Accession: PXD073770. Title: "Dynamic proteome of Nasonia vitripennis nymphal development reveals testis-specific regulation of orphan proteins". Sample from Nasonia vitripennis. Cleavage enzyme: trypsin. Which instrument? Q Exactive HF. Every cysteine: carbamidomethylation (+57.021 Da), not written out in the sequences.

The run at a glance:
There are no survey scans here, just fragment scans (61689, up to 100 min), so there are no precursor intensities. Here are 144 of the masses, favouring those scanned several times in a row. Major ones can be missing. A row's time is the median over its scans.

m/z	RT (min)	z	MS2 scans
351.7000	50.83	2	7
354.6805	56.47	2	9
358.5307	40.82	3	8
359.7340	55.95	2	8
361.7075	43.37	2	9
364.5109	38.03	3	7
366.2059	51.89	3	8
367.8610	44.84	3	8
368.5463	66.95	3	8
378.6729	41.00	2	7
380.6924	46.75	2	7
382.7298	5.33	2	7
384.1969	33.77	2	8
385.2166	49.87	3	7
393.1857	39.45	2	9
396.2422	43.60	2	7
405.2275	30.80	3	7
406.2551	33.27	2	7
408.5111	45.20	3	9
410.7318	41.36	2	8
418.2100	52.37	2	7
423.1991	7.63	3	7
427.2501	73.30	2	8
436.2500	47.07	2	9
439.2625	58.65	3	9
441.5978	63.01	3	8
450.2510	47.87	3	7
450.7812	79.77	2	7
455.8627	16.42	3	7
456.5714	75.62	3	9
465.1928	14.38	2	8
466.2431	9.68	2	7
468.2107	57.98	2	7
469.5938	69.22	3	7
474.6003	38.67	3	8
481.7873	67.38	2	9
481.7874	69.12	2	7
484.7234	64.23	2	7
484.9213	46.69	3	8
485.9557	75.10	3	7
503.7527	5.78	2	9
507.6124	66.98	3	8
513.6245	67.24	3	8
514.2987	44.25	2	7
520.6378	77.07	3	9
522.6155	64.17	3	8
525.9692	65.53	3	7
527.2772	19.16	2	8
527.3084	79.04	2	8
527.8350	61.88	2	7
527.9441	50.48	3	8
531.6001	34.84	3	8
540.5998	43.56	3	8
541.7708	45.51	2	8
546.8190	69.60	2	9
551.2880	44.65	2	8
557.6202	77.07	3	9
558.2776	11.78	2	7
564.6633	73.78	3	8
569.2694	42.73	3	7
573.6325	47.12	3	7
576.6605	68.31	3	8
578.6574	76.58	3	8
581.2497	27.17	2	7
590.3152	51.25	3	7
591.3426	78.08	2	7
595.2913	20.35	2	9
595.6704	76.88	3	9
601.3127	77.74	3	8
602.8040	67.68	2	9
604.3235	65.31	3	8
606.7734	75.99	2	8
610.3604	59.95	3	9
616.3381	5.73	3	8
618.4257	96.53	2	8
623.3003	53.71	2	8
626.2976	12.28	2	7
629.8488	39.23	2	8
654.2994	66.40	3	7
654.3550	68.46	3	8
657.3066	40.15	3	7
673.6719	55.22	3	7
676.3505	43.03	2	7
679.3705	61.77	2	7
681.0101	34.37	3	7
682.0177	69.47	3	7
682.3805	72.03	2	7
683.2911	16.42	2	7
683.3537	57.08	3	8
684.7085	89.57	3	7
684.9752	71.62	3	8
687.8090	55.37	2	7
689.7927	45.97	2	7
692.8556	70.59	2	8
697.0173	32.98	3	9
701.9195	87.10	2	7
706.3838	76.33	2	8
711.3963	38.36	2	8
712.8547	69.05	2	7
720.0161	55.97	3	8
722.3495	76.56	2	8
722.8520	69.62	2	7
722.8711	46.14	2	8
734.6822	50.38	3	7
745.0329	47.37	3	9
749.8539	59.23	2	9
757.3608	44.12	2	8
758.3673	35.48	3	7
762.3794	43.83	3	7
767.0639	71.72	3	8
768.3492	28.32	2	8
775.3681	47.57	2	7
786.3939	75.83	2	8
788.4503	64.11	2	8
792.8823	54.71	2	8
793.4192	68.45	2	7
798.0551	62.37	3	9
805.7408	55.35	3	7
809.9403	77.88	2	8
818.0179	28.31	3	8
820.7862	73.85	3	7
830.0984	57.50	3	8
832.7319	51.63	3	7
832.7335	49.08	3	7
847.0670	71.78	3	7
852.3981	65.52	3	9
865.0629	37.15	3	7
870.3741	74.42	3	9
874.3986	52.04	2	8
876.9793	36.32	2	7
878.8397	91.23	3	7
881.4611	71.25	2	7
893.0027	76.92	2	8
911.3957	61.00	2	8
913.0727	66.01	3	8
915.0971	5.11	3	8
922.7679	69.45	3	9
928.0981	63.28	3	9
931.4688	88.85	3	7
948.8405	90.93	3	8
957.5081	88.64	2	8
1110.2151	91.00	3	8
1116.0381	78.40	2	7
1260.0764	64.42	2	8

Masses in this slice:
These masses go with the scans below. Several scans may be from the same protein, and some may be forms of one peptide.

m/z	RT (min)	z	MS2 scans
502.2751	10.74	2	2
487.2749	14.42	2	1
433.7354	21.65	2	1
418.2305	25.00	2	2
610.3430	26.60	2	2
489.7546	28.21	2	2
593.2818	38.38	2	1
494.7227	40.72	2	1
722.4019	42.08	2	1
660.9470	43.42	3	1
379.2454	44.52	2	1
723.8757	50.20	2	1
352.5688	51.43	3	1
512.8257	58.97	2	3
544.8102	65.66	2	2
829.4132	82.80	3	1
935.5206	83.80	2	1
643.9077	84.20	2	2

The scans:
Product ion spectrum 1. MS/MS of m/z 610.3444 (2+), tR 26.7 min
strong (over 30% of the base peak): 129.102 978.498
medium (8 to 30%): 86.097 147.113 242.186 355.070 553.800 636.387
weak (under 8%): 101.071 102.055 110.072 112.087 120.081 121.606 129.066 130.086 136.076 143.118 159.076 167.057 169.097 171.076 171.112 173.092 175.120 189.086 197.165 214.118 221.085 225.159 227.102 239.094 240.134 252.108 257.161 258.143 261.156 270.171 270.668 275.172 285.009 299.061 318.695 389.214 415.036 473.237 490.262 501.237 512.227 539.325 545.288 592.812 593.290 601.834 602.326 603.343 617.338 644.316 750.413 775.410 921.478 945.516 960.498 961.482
First choice: LKGGNFLTNQK
Confidence in the match: near certain
Protein: Protein transport protein Sec24C (100116665, A0A7M7H476)
Ions assigned: Imm-L/I = 86.097 | Imm-Q = 101.071 | Imm-F = 120.081 | y1-H2O+ = 129.102 | y1-NH3+ = 130.086 | y1+ = 147.113 | b2-NH3+ = 225.159 | b2+ = 242.186 | y2-H2O+ = 257.161 | y2-NH3+ = 258.143 | y2+ = 275.172 | y3+ = 389.214 | y4-NH3+ = 473.237 | y4+ = 490.262 | y10-NH3++ = 545.288 | y10++ = 553.800 | parent-NH3++ = 601.834 | y5+ = 603.343 | b6+ = 617.338 | y6+ = 750.413 | y8+ = 921.478 | b9+ = 945.516 | y9+ = 978.498

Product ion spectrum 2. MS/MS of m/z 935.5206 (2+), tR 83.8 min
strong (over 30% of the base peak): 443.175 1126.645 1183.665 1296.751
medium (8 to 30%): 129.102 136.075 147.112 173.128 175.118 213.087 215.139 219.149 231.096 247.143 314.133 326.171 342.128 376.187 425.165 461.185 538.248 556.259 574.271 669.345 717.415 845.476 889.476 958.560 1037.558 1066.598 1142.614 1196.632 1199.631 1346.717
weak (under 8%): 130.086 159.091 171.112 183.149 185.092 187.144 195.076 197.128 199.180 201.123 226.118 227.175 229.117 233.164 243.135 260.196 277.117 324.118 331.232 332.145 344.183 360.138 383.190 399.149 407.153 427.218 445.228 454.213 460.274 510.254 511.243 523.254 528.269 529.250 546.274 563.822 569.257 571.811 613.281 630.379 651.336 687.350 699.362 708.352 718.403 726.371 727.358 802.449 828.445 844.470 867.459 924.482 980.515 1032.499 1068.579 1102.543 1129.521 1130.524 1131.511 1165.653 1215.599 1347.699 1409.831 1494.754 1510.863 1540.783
First choice: ETETILGPAIQSGLEALK
Confidence in the match: very likely
Protein: Protein transport protein Sec24C (100116665, A0A7M7H476)
Ions assigned: y1-H2O+ = 129.102 | y1-NH3+ = 130.086 | y1+ = 147.112 | int. LG = 171.112 | int. TI-CO = 187.144 | int. TI-H2O = 197.128 | int. IL-CO = 199.180 | b2-H2O+ = 213.087 | int. TI = 215.139 | int. GPA = 226.118 | int. IL = 227.175 | b2+ = 231.096 | y2+ = 260.196 | int. ETI-H2O = 326.171 | y3+ = 331.232 | a3+ = 332.145 | b3-H2O+ = 342.128 | int. ETI = 344.183 | b3+ = 360.138 | b4-H2O+ = 443.175 | int. TETI = 445.228 | y4+ = 460.274 | b4+ = 461.185 | a5+ = 546.274 | b5-H2O+ = 556.259 | y11++ = 563.822 | b5+ = 574.271 | y6+ = 630.379 | b6-H2O+ = 669.345 | b6+ = 687.350 | y7+ = 717.415 | b7-H2O+ = 726.371 | y8-NH3+ = 828.445 | y8+ = 845.476 | y9+ = 958.560 | y11+ = 1126.645 | y12-H2O+ = 1165.653 | y12+ = 1183.665 | y13+ = 1296.751 | y14+ = 1409.831 | y15+ = 1510.863
Probably mixed in: FVEFFGPGVSQLSIADR, charge 2, m/z 934.98; its peaks: y1+ = 175.118 | b2+ = 247.143 | b3+ = 376.187 | b4+ = 523.254 | y8+ = 889.476 | y11+ = 1142.614 | y12+ = 1199.631

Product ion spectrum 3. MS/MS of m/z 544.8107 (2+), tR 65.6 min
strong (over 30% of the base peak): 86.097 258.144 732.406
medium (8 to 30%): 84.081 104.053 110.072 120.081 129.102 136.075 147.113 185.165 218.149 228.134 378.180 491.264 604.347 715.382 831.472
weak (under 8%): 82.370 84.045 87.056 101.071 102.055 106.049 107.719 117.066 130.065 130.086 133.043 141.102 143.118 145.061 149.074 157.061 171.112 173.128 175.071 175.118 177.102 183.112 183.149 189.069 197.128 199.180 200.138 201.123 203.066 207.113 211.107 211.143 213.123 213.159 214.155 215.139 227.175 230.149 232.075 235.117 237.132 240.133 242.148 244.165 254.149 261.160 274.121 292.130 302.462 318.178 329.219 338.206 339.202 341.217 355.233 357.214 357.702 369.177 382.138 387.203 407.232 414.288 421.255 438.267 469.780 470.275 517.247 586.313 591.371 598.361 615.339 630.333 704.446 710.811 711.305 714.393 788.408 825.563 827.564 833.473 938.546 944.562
First choice: SGLVQLLCAK
Confidence in the match: near certain
Protein: Protein transport protein Sec24C (100116665, A0A7M7H476)
Ions assigned: Imm-Q-NH3 = 84.045 | Imm-K-NH3 = 84.081 | Imm-L/I = 86.097 | Imm-Q = 101.071 | a2+ = 117.066 | y1-H2O+ = 129.102 | y1-NH3+ = 130.086 | Imm-C(cam) = 133.043 | int. GL-CO = 143.118 | b2+ = 145.061 | y1+ = 147.113 | int. GL = 171.112 | int. LV-CO = 185.165 | int. LL-CO = 199.180 | y2-H2O+ = 200.138 | y2-NH3+ = 201.123 | int. LV = 213.159 | int. QL-CO = 214.155 | y2+ = 218.149 | int. LL = 227.175 | int. VQ = 228.134 | a3+ = 230.149 | int. CA = 232.075 | b3-H2O+ = 240.133 | int. QL = 242.148 | b3+ = 258.144 | int. LC = 274.121 | a4+ = 329.219 | b4-H2O+ = 339.202 | int. LVQ = 341.217 | int. QLL = 355.233 | b4+ = 357.214 | y3+ = 378.180 | int. LLC = 387.203 | y4+ = 491.264 | b6+ = 598.361 | y5+ = 604.347 | y6-NH3+ = 715.382 | y6+ = 732.406 | y7+ = 831.472 | y8+ = 944.562

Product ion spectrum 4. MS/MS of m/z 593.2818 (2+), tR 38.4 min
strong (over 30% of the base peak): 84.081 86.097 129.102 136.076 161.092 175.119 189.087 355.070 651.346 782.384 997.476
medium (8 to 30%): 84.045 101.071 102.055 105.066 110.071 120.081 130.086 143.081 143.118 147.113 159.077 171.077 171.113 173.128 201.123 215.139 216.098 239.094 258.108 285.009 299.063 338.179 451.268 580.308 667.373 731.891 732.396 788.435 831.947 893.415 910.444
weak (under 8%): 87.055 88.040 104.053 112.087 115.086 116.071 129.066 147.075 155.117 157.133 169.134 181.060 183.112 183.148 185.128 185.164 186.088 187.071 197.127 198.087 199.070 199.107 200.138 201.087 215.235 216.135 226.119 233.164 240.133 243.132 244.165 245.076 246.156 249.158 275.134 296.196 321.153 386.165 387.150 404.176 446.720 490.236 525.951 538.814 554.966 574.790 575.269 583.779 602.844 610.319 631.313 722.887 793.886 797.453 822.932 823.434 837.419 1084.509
First choice: TSSQMAELYR
Confidence in the match: near certain
Protein: Protein transport protein Sec24C (100116665, A0A7M7H476)
Ions assigned: Imm-E-H2O = 84.045 | Imm-L/I = 86.097 | Imm-Q = 101.071 | Imm-E = 102.055 | Imm-M = 104.053 | Imm-R-NH3 = 112.087 | Imm-Y = 136.076 | a2+ = 161.092 | b2-H2O+ = 171.077 | y1+ = 175.119 | b2+ = 189.087 | int. SQ-H2O = 198.087 | int. AE = 201.087 | int. EL-CO = 215.139 | int. SQ = 216.098 | int. EL = 243.132 | b3-H2O+ = 258.108 | y2-NH3+ = 321.153 | y2+ = 338.179 | b4-H2O+ = 386.165 | b4-NH3+ = 387.150 | b4+ = 404.176 | y7-H2O++ = 446.720 | y3+ = 451.268 | y8-H2O++ = 490.236 | y4+ = 580.308 | y5+ = 651.346 | y6+ = 782.384 | y7-NH3+ = 893.415 | y7+ = 910.444 | y8+ = 997.476 | y9+ = 1084.509

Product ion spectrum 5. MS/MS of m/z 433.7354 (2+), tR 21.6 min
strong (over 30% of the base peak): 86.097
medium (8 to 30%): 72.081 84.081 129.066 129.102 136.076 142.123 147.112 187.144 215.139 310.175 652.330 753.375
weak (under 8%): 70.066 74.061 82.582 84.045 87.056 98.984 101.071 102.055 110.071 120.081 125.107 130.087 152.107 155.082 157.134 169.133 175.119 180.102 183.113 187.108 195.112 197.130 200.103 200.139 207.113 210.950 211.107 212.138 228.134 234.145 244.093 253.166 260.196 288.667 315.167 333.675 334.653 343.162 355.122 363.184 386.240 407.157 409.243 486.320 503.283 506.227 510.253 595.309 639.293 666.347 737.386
First choice: LTGGEVYK
Confidence in the match: near certain
Protein: Protein transport protein Sec24C (100116665, A0A7M7H476)
Ions assigned: Imm-V = 72.081 | Imm-T = 74.061 | Imm-E-H2O = 84.045 | Imm-K-NH3 = 84.081 | Imm-L/I = 86.097 | Imm-E = 102.055 | y1-H2O+ = 129.102 | y1-NH3+ = 130.087 | Imm-Y = 136.076 | y1+ = 147.112 | a2+ = 187.144 | b2-H2O+ = 197.130 | b2+ = 215.139 | int. GGE = 244.093 | y2+ = 310.175 | int. GGEV = 343.162 | y3+ = 409.243 | y5+ = 595.309 | y6+ = 652.330 | y7+ = 753.375

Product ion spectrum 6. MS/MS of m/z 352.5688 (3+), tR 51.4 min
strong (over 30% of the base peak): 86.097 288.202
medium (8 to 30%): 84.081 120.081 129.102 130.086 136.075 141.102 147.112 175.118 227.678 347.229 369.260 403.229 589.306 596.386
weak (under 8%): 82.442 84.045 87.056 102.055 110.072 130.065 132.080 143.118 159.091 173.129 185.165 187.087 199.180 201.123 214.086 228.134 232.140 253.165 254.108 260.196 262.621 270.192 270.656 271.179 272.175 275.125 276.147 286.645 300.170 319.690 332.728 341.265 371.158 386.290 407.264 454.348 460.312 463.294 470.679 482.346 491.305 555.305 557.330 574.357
First choice: LRVINLSLK
Confidence in the match: near certain
Protein: Protein transport protein Sec24C (100116665, A0A7M7H476)
Ions assigned: Imm-K-NH3 = 84.081 | Imm-L/I = 86.097 | Imm-N = 87.056 | y1-H2O+ = 129.102 | y1-NH3+ = 130.086 | y1+ = 147.112 | int. LS-CO = 173.129 | int. LS = 201.123 | int. IN = 228.134 | b2-NH3+ = 253.165 | y2+ = 260.196 | b2+ = 270.192 | a3+ = 341.265 | y3+ = 347.229 | b3+ = 369.260 | a4+ = 454.348 | y4+ = 460.312 | y8-NH3++ = 463.294 | b4+ = 482.346 | y5-NH3+ = 557.330 | y5+ = 574.357 | b5+ = 596.386

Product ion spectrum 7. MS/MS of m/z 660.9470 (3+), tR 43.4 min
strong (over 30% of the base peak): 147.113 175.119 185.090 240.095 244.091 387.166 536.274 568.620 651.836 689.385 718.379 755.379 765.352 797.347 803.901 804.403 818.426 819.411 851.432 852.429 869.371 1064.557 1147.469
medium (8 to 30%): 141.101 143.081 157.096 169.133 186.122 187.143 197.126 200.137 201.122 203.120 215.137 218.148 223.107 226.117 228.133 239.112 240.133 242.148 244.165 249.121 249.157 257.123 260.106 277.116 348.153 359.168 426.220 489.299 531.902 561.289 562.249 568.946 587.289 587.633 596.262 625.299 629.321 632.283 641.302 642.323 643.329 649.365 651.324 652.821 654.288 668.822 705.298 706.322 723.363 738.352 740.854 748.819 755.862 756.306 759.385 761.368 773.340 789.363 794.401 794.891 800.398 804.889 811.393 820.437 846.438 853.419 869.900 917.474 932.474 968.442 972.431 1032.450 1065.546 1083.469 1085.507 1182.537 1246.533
First choice: GADGSPSYVDYLCHM[+15.9949]HR
Confidence in the match: very likely
Protein: Protein transport protein Sec24C (100116665, A0A7M7H476)
Ions assigned: y1+ = 175.119 | b3+ = 244.091 | y4+ = 596.262 | y10++ = 705.298 | y11++ = 748.819 | y5+ = 756.306 | y12++ = 797.347 | y6+ = 869.371 | y7-CH4SO+ = 968.442 | y7+ = 1032.450 | y8-CH4SO+ = 1083.469 | y8+ = 1147.469 | y9-CH4SO+ = 1182.537 | y9+ = 1246.533

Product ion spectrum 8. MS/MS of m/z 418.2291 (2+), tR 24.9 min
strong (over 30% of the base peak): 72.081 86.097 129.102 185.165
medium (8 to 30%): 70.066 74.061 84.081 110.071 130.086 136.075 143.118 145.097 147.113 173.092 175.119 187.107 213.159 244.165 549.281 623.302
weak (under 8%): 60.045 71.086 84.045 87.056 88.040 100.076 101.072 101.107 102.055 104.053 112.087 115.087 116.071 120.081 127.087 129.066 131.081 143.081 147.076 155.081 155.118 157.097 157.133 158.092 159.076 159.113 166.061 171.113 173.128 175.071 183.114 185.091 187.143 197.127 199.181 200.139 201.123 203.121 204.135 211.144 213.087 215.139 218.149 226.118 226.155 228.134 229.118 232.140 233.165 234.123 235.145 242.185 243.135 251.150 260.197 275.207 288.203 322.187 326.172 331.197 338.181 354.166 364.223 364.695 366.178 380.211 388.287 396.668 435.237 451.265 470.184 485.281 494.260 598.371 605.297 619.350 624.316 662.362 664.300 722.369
First choice: LVEYSPK
Confidence in the match: very likely
Protein: Protein transport protein Sec24C (100116665, A0A7M7H476)
Ions assigned: Imm-S = 60.045 | Imm-P = 70.066 | Imm-V = 72.081 | Imm-E-H2O = 84.045 | Imm-K-NH3 = 84.081 | Imm-L/I = 86.097 | Imm-K = 101.107 | Imm-E = 102.055 | y1-H2O+ = 129.102 | y1-NH3+ = 130.086 | Imm-Y = 136.075 | y1+ = 147.113 | int. SP-CO = 157.097 | int. SP = 185.091 | a2+ = 185.165 | int. VE-CO = 201.123 | b2+ = 213.159 | y2-H2O+ = 226.155 | int. VE = 229.118 | y2+ = 244.165 | y3+ = 331.197 | y4+ = 494.260 | y5-H2O+ = 605.297 | y5+ = 623.302 | y6+ = 722.369

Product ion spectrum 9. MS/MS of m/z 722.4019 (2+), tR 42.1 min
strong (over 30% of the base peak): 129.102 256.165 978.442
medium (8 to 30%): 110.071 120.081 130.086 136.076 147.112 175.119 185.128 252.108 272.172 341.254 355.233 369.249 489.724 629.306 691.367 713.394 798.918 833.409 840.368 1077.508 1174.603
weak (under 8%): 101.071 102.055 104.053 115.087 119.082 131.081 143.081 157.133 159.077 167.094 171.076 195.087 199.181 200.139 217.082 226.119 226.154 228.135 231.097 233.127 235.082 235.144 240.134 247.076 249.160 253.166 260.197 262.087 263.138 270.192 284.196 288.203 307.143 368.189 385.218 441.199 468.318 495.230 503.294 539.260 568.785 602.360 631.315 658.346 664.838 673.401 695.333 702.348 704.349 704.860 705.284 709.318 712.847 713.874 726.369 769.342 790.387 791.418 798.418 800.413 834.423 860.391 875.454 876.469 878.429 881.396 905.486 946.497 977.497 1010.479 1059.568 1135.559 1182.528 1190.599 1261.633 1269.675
First choice: IRDIISQVQSER
Confidence in the match: very likely
Protein: Protein transport protein Sec24C (100116665, A0A7M7H476)
Ions assigned: Imm-Q = 101.071 | Imm-E = 102.055 | y1+ = 175.119 | b2-NH3+ = 253.166 | b2+ = 270.192 | b3-NH3+ = 368.189 | b3+ = 385.218 | parent-H2O++ = 713.394 | y7+ = 833.409 | y8+ = 946.497 | y9+ = 1059.568 | y10+ = 1174.603 | b11+ = 1269.675
Probably mixed in: LAAIVPHDQYYR, charge 2, m/z 723.38; its peaks: b2+ = 185.128 | b3+ = 256.165 | b4+ = 369.249 | b5+ = 468.318 | y4+ = 629.306 | y7+ = 978.442 | y8+ = 1077.508 | y9+ = 1190.599 | y10+ = 1261.633

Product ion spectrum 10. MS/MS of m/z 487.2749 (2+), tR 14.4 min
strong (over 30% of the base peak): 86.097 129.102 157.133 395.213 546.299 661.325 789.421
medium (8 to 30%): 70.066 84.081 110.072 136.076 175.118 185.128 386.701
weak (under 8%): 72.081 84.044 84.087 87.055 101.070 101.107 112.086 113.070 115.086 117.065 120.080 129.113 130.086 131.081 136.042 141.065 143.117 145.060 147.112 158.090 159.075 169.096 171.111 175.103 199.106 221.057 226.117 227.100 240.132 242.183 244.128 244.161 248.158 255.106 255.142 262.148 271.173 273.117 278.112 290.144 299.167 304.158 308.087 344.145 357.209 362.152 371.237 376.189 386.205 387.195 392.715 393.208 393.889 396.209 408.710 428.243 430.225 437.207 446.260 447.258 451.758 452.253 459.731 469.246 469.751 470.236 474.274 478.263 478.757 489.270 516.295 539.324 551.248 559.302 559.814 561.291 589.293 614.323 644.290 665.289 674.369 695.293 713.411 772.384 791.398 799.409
First choice: AIKDGLNSR
Confidence in the match: near certain
Protein: Protein transport protein Sec24C (100116665, A0A7M7H476)
Ions assigned: Imm-K-NH3 = 84.081 | Imm-L/I = 86.097 | Imm-N = 87.055 | Imm-K = 101.107 | Imm-R-NH3 = 112.086 | Imm-R = 129.113 | int. GL-CO = 143.117 | a2+ = 157.133 | y1-NH3+ = 158.090 | int. GL = 171.111 | y1+ = 175.118 | b2+ = 185.128 | int. KD = 244.128 | y2+ = 262.148 | y3+ = 376.189 | y7-H2O++ = 386.205 | y7-NH3++ = 386.701 | y7++ = 395.213 | y8++ = 451.758 | parent-H2O++ = 478.263 | parent-NH3++ = 478.757 | y5+ = 546.299 | y6+ = 661.325 | y7+ = 789.421

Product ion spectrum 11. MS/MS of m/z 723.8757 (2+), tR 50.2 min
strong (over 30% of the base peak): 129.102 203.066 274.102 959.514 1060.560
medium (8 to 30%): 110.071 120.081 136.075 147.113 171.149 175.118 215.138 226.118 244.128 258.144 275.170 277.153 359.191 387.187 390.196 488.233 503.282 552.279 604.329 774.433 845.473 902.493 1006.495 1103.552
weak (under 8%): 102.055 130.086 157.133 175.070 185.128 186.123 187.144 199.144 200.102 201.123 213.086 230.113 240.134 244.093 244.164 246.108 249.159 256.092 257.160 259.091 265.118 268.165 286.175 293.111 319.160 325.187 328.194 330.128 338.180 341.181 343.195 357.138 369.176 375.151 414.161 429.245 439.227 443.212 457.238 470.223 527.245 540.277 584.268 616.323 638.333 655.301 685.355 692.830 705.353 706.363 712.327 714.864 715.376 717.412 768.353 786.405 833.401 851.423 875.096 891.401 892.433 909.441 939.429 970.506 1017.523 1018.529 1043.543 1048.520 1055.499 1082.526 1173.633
First choice: SDALTGGAGITIDQK
Confidence in the match: near certain
Protein: Protein transport protein Sec24C (100116665, A0A7M7H476)
Ions assigned: y1-H2O+ = 129.102 | y1-NH3+ = 130.086 | y1+ = 147.113 | int. AL-CO = 157.133 | a2+ = 175.070 | int. AL = 185.128 | int. LT-CO = 187.144 | b2+ = 203.066 | int. LT = 215.138 | int. DQ = 244.093 | a3+ = 246.108 | b3-H2O+ = 256.092 | y2-H2O+ = 257.160 | y2-NH3+ = 258.144 | int. ALT-H2O = 268.165 | b3+ = 274.102 | y2+ = 275.170 | int. ALT = 286.175 | int. ALTG = 343.195 | a4+ = 359.191 | b4-H2O+ = 369.176 | b4+ = 387.187 | y3+ = 390.196 | b5-H2O+ = 470.223 | b5+ = 488.233 | y4+ = 503.282 | b6-H2O+ = 527.245 | b7-H2O+ = 584.268 | y5+ = 604.329 | b8-H2O+ = 655.301 | b9-H2O+ = 712.327 | parent-H2O++ = 714.864 | y6+ = 717.412 | y7+ = 774.433 | y8+ = 845.473 | y9+ = 902.493 | y10+ = 959.514 | y11-NH3+ = 1043.543 | y11+ = 1060.560

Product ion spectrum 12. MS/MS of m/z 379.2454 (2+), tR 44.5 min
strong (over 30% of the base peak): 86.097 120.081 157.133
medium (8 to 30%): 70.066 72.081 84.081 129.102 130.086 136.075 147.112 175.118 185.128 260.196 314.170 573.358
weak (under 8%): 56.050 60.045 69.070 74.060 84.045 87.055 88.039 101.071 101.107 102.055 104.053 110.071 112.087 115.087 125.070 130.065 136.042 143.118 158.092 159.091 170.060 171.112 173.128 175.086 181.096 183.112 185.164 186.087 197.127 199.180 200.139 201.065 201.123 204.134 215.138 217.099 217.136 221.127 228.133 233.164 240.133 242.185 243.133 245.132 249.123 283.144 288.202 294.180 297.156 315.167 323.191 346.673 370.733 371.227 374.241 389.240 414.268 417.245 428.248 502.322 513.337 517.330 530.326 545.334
First choice: ALAIEIK
Confidence in the match: toss-up
Competing matches: AIAIEIK [toss-up]
The I/L forms fit the peaks equally well.
Protein: Protein transport protein Sec24C (100116665, A0A7M7H476)
Ions assigned, assuming the first: Imm-E-H2O = 84.045 | Imm-K-NH3 = 84.081 | Imm-L/I = 86.097 | Imm-K = 101.107 | Imm-E = 102.055 | y1-H2O+ = 129.102 | y1-NH3+ = 130.086 | y1+ = 147.112 | a2+ = 157.133 | b2+ = 185.128 | int. IE-CO = 215.138 | y2-H2O+ = 242.185 | int. IE = 243.133 | y2+ = 260.196 | int. AIE = 314.170 | parent-NH3++ = 370.733 | y3-H2O+ = 371.227 | y3+ = 389.240 | y4+ = 502.322 | y5+ = 573.358

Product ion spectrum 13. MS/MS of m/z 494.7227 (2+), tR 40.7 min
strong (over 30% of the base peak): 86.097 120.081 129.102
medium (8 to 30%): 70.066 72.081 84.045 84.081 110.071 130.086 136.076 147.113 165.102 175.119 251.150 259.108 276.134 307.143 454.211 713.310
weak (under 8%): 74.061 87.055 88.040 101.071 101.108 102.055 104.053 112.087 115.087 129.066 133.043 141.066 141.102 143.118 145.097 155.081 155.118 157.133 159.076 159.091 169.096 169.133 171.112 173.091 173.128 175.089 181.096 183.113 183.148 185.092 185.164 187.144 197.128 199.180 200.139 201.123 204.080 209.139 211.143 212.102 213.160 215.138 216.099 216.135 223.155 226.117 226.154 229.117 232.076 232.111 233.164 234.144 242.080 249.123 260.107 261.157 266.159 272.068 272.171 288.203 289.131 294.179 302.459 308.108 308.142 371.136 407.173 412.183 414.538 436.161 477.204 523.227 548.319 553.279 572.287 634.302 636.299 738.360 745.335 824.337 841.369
First choice: FQCVFCK
Confidence in the match: near certain
Protein: Protein transport protein Sec24C (100116665, A0A7M7H476)
Ions assigned: Imm-V = 72.081 | Imm-Q-NH3 = 84.045 | Imm-K-NH3 = 84.081 | Imm-Q = 101.071 | Imm-K = 101.108 | Imm-F = 120.081 | y1-H2O+ = 129.102 | y1-NH3+ = 130.086 | Imm-C(cam) = 133.043 | y1+ = 147.113 | b2-NH3+ = 259.108 | b2+ = 276.134 | y2-H2O+ = 289.131 | y2+ = 307.143 | int. CVF = 407.173 | b3+ = 436.161 | y3+ = 454.211 | y4+ = 553.279 | y5+ = 713.310 | y6+ = 841.369

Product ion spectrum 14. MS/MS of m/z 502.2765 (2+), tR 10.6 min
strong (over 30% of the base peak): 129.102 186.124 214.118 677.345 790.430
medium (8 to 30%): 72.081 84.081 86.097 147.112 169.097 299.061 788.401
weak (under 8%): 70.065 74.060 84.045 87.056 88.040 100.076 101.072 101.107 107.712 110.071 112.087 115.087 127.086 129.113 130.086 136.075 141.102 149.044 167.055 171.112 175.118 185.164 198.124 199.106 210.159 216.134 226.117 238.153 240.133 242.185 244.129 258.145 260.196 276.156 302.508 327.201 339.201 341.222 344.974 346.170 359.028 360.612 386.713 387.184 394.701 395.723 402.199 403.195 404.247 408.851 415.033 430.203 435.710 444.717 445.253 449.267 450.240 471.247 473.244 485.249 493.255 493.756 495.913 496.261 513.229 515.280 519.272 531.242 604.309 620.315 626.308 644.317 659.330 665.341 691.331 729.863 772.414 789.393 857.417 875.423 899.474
First choice: NVIGTDKEK
Confidence in the match: near certain
Protein: Protein transport protein Sec24C (100116665, A0A7M7H476)
Ions assigned: Imm-V = 72.081 | Imm-T = 74.060 | Imm-E-H2O = 84.045 | Imm-K-NH3 = 84.081 | Imm-L/I = 86.097 | a1+ = 87.056 | Imm-D = 88.040 | Imm-K = 101.107 | y1-H2O+ = 129.102 | y1-NH3+ = 130.086 | y1+ = 147.112 | int. IG = 171.112 | a2+ = 186.124 | b2+ = 214.118 | int. DK = 244.129 | y2-H2O+ = 258.145 | y2+ = 276.156 | b3+ = 327.201 | y7-H2O++ = 386.713 | int. IGTD = 387.184 | y7++ = 395.723 | int. GTDK = 402.199 | y3+ = 404.247 | y8++ = 445.253 | parent-NH3++ = 493.756 | y4+ = 519.272 | y5+ = 620.315 | y6-H2O+ = 659.330 | y6+ = 677.345 | y7-H2O+ = 772.414 | y7+ = 790.430
Probably mixed in: KSPSTPQMK, charge 2, m/z 502.26; its peaks: b2+ = 216.134 | y5+ = 604.309 | y7+ = 788.401 | b8+ = 857.417 | y8+ = 875.423

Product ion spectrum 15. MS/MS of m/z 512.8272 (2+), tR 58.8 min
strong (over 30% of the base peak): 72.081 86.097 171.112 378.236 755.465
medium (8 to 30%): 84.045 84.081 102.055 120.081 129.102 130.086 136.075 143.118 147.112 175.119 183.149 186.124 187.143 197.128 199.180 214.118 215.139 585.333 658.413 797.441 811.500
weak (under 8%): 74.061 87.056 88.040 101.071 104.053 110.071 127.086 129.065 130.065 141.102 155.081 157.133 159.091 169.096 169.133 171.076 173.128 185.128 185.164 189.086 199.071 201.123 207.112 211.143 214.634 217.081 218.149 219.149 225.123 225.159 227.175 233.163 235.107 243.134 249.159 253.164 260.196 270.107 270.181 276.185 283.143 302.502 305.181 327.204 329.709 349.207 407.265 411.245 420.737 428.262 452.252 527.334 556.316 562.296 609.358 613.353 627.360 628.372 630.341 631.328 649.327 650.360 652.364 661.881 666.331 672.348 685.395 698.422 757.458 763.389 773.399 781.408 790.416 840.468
First choice: GLVPPLVTTK
Confidence in the match: very likely
Protein: Protein transport protein Sec24C (100116665, A0A7M7H476)
Ions assigned: Imm-V = 72.081 | Imm-T = 74.061 | Imm-K-NH3 = 84.081 | Imm-L/I = 86.097 | y1-H2O+ = 129.102 | y1-NH3+ = 130.086 | a2+ = 143.118 | y1+ = 147.112 | b2+ = 171.112 | b3+ = 270.181 | y6++ = 329.709 | y3+ = 349.207 | y7++ = 378.236 | int. LVPP = 407.265 | int. PPLVTT = 609.358 | y6+ = 658.413 | y7+ = 755.465

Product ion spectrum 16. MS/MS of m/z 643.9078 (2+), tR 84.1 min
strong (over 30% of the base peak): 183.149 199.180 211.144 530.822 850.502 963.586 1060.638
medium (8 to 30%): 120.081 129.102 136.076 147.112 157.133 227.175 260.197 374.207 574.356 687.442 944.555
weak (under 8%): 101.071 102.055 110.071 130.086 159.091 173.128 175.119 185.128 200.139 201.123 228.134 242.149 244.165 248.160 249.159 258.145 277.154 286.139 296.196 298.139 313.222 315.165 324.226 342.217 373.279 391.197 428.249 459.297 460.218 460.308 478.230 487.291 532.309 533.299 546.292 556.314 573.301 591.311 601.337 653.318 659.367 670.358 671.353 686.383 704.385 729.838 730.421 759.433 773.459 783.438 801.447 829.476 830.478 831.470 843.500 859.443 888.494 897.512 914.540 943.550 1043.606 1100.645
First choice: LLPLYINSLLK
Confidence in the match: near certain
Protein: Protein transport protein Sec24C (100116665, A0A7M7H476)
Ions assigned: y1-H2O+ = 129.102 | y1-NH3+ = 130.086 | Imm-Y = 136.076 | y1+ = 147.112 | int. SL-CO = 173.128 | int. LP-CO = 183.149 | a2+ = 199.180 | int. IN-CO = 200.139 | int. SL = 201.123 | int. LP = 211.144 | b2+ = 227.175 | int. IN = 228.134 | int. LY-CO = 249.159 | y2+ = 260.197 | int. LY = 277.154 | int. INS = 315.165 | b3+ = 324.226 | y3+ = 373.279 | int. PLY = 374.207 | int. YIN = 391.197 | int. INSL = 428.249 | y4+ = 460.308 | int. YINS = 478.230 | int. LPLY = 487.291 | y9++ = 530.822 | y5+ = 574.356 | int. PLYIN = 601.337 | y6+ = 687.442 | y7+ = 850.502 | b8-NH3+ = 897.512 | b8+ = 914.540 | y8+ = 963.586 | y9-NH3+ = 1043.606 | y9+ = 1060.638

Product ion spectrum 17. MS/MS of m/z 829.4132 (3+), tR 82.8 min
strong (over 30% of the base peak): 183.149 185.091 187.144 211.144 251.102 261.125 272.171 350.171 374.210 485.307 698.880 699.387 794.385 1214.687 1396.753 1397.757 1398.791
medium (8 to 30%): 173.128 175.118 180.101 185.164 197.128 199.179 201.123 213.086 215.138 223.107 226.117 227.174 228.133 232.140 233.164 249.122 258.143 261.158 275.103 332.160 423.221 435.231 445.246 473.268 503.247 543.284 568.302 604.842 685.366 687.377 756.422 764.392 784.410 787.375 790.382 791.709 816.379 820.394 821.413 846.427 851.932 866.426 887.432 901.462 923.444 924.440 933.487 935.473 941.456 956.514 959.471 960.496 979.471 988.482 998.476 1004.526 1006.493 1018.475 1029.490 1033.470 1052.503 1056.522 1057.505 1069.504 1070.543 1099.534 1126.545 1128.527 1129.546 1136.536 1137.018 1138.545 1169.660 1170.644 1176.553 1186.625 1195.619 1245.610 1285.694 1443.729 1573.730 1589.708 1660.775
First choice: SYVMMAVSSMPITETVAHIYPR picked at isotope +3
Confidence in the match: near certain
Protein: Protein transport protein Sec24C (100116665, A0A7M7H476)
Ions assigned: y1+ = 175.118 | a2+ = 223.107 | b2+ = 251.102 | y2+ = 272.171 | b3-H2O+ = 332.160 | b3+ = 350.171 | y3+ = 435.231 | y9++ = 543.284 | y5+ = 685.366 | y12++ = 698.880 | y12++ isotope = 699.387 | y6+ = 756.422 | y13++ = 764.392 | y8+ = 956.514 | y10+ = 1186.625 | y12+ = 1396.753 | y12+ isotope = 1397.757

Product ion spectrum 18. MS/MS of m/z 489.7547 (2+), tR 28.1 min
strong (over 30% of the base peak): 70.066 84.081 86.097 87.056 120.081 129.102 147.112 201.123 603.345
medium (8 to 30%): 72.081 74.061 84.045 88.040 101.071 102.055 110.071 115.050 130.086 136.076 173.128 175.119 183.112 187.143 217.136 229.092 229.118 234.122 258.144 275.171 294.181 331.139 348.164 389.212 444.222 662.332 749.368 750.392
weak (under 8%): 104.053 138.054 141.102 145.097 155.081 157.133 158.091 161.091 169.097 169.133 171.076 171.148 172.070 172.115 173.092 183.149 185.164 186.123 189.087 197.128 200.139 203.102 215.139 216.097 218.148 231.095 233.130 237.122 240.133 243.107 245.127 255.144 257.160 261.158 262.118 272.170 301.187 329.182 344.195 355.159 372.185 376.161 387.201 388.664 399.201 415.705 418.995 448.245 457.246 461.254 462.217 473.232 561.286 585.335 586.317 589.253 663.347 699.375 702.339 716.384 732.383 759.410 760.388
Against scan 1, this peptide measures about 241.18 Da lighter. The peaks in common include that scan's y1+, y2+, y3+ and y5+. Shifted by that mass: scan 1's b6+ to 376.161 (b4+ here).
First choice: GGNFLTNQK
Confidence in the match: near certain
Protein: Protein transport protein Sec24C (100116665, A0A7M7H476)
Ions assigned: Imm-T = 74.061 | Imm-Q-NH3 = 84.045 | Imm-K-NH3 = 84.081 | Imm-L/I = 86.097 | a2+ = 87.056 | Imm-Q = 101.071 | b2+ = 115.050 | Imm-F = 120.081 | y1-H2O+ = 129.102 | y1-NH3+ = 130.086 | y1+ = 147.112 | b3+ = 229.092 | y4-NH3++ = 237.122 | y2-H2O+ = 257.160 | y2-NH3+ = 258.144 | y2+ = 275.171 | int. LTN = 329.182 | a4+ = 348.164 | y3-NH3+ = 372.185 | b4+ = 376.161 | y3+ = 389.212 | y4-NH3+ = 473.232 | y5-H2O+ = 585.335 | y5-NH3+ = 586.317 | y5+ = 603.345
Probably mixed in: DLSTVDEAK, charge 2, m/z 489.24; its peaks: y2+ = 218.148 | b2+ = 229.118 | y4+ = 462.217 | y5+ = 561.286 | y6+ = 662.332 | y7+ = 749.368

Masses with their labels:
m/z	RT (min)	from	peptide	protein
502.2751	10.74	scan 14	NVIGTDKEK	Protein transport protein Sec24C (A0A7M7H476)
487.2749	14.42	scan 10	AIKDGLNSR	Protein transport protein Sec24C (A0A7M7H476)
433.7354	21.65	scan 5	LTGGEVYK	Protein transport protein Sec24C (A0A7M7H476)
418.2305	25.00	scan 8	LVEYSPK	Protein transport protein Sec24C (A0A7M7H476)
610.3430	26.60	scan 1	LKGGNFLTNQK	Protein transport protein Sec24C (A0A7M7H476)
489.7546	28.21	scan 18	GGNFLTNQK	Protein transport protein Sec24C (A0A7M7H476)
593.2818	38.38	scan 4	TSSQMAELYR	Protein transport protein Sec24C (A0A7M7H476)
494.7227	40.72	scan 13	FQCVFCK	Protein transport protein Sec24C (A0A7M7H476)
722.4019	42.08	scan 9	IRDIISQVQSER	Protein transport protein Sec24C (A0A7M7H476)
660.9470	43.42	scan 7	GADGSPSYVDYLCHM[+15.9949]HR	Protein transport protein Sec24C (A0A7M7H476)
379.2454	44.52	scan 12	ALAIEIK (I or L uncertain)	Protein transport protein Sec24C (A0A7M7H476)
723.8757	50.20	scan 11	SDALTGGAGITIDQK	Protein transport protein Sec24C (A0A7M7H476)
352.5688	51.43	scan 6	LRVINLSLK	Protein transport protein Sec24C (A0A7M7H476)
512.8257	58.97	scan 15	GLVPPLVTTK	Protein transport protein Sec24C (A0A7M7H476)
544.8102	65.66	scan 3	SGLVQLLCAK	Protein transport protein Sec24C (A0A7M7H476)
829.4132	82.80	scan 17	SYVMMAVSSMPITETVAHIYPR picked at isotope +3	Protein transport protein Sec24C (A0A7M7H476)
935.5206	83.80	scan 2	ETETILGPAIQSGLEALK	Protein transport protein Sec24C (A0A7M7H476)
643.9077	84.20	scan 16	LLPLYINSLLK	Protein transport protein Sec24C (A0A7M7H476)

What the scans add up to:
- Scans 1, 2, 3, 4, 5, 6, 7, 8, 9, 10, 11, 12, 13, 14, 15, 16, 17 and 18: 18 peptides of Protein transport protein Sec24C (100116665, A0A7M7H476). These scans cover residues 447-467, 552-558, 624-633, 721-738, 769-777, 822-829, 895-901, 929-947, 966-981, 1010-1057, 1139-1150 and 1178-1194 of its 1201 residues.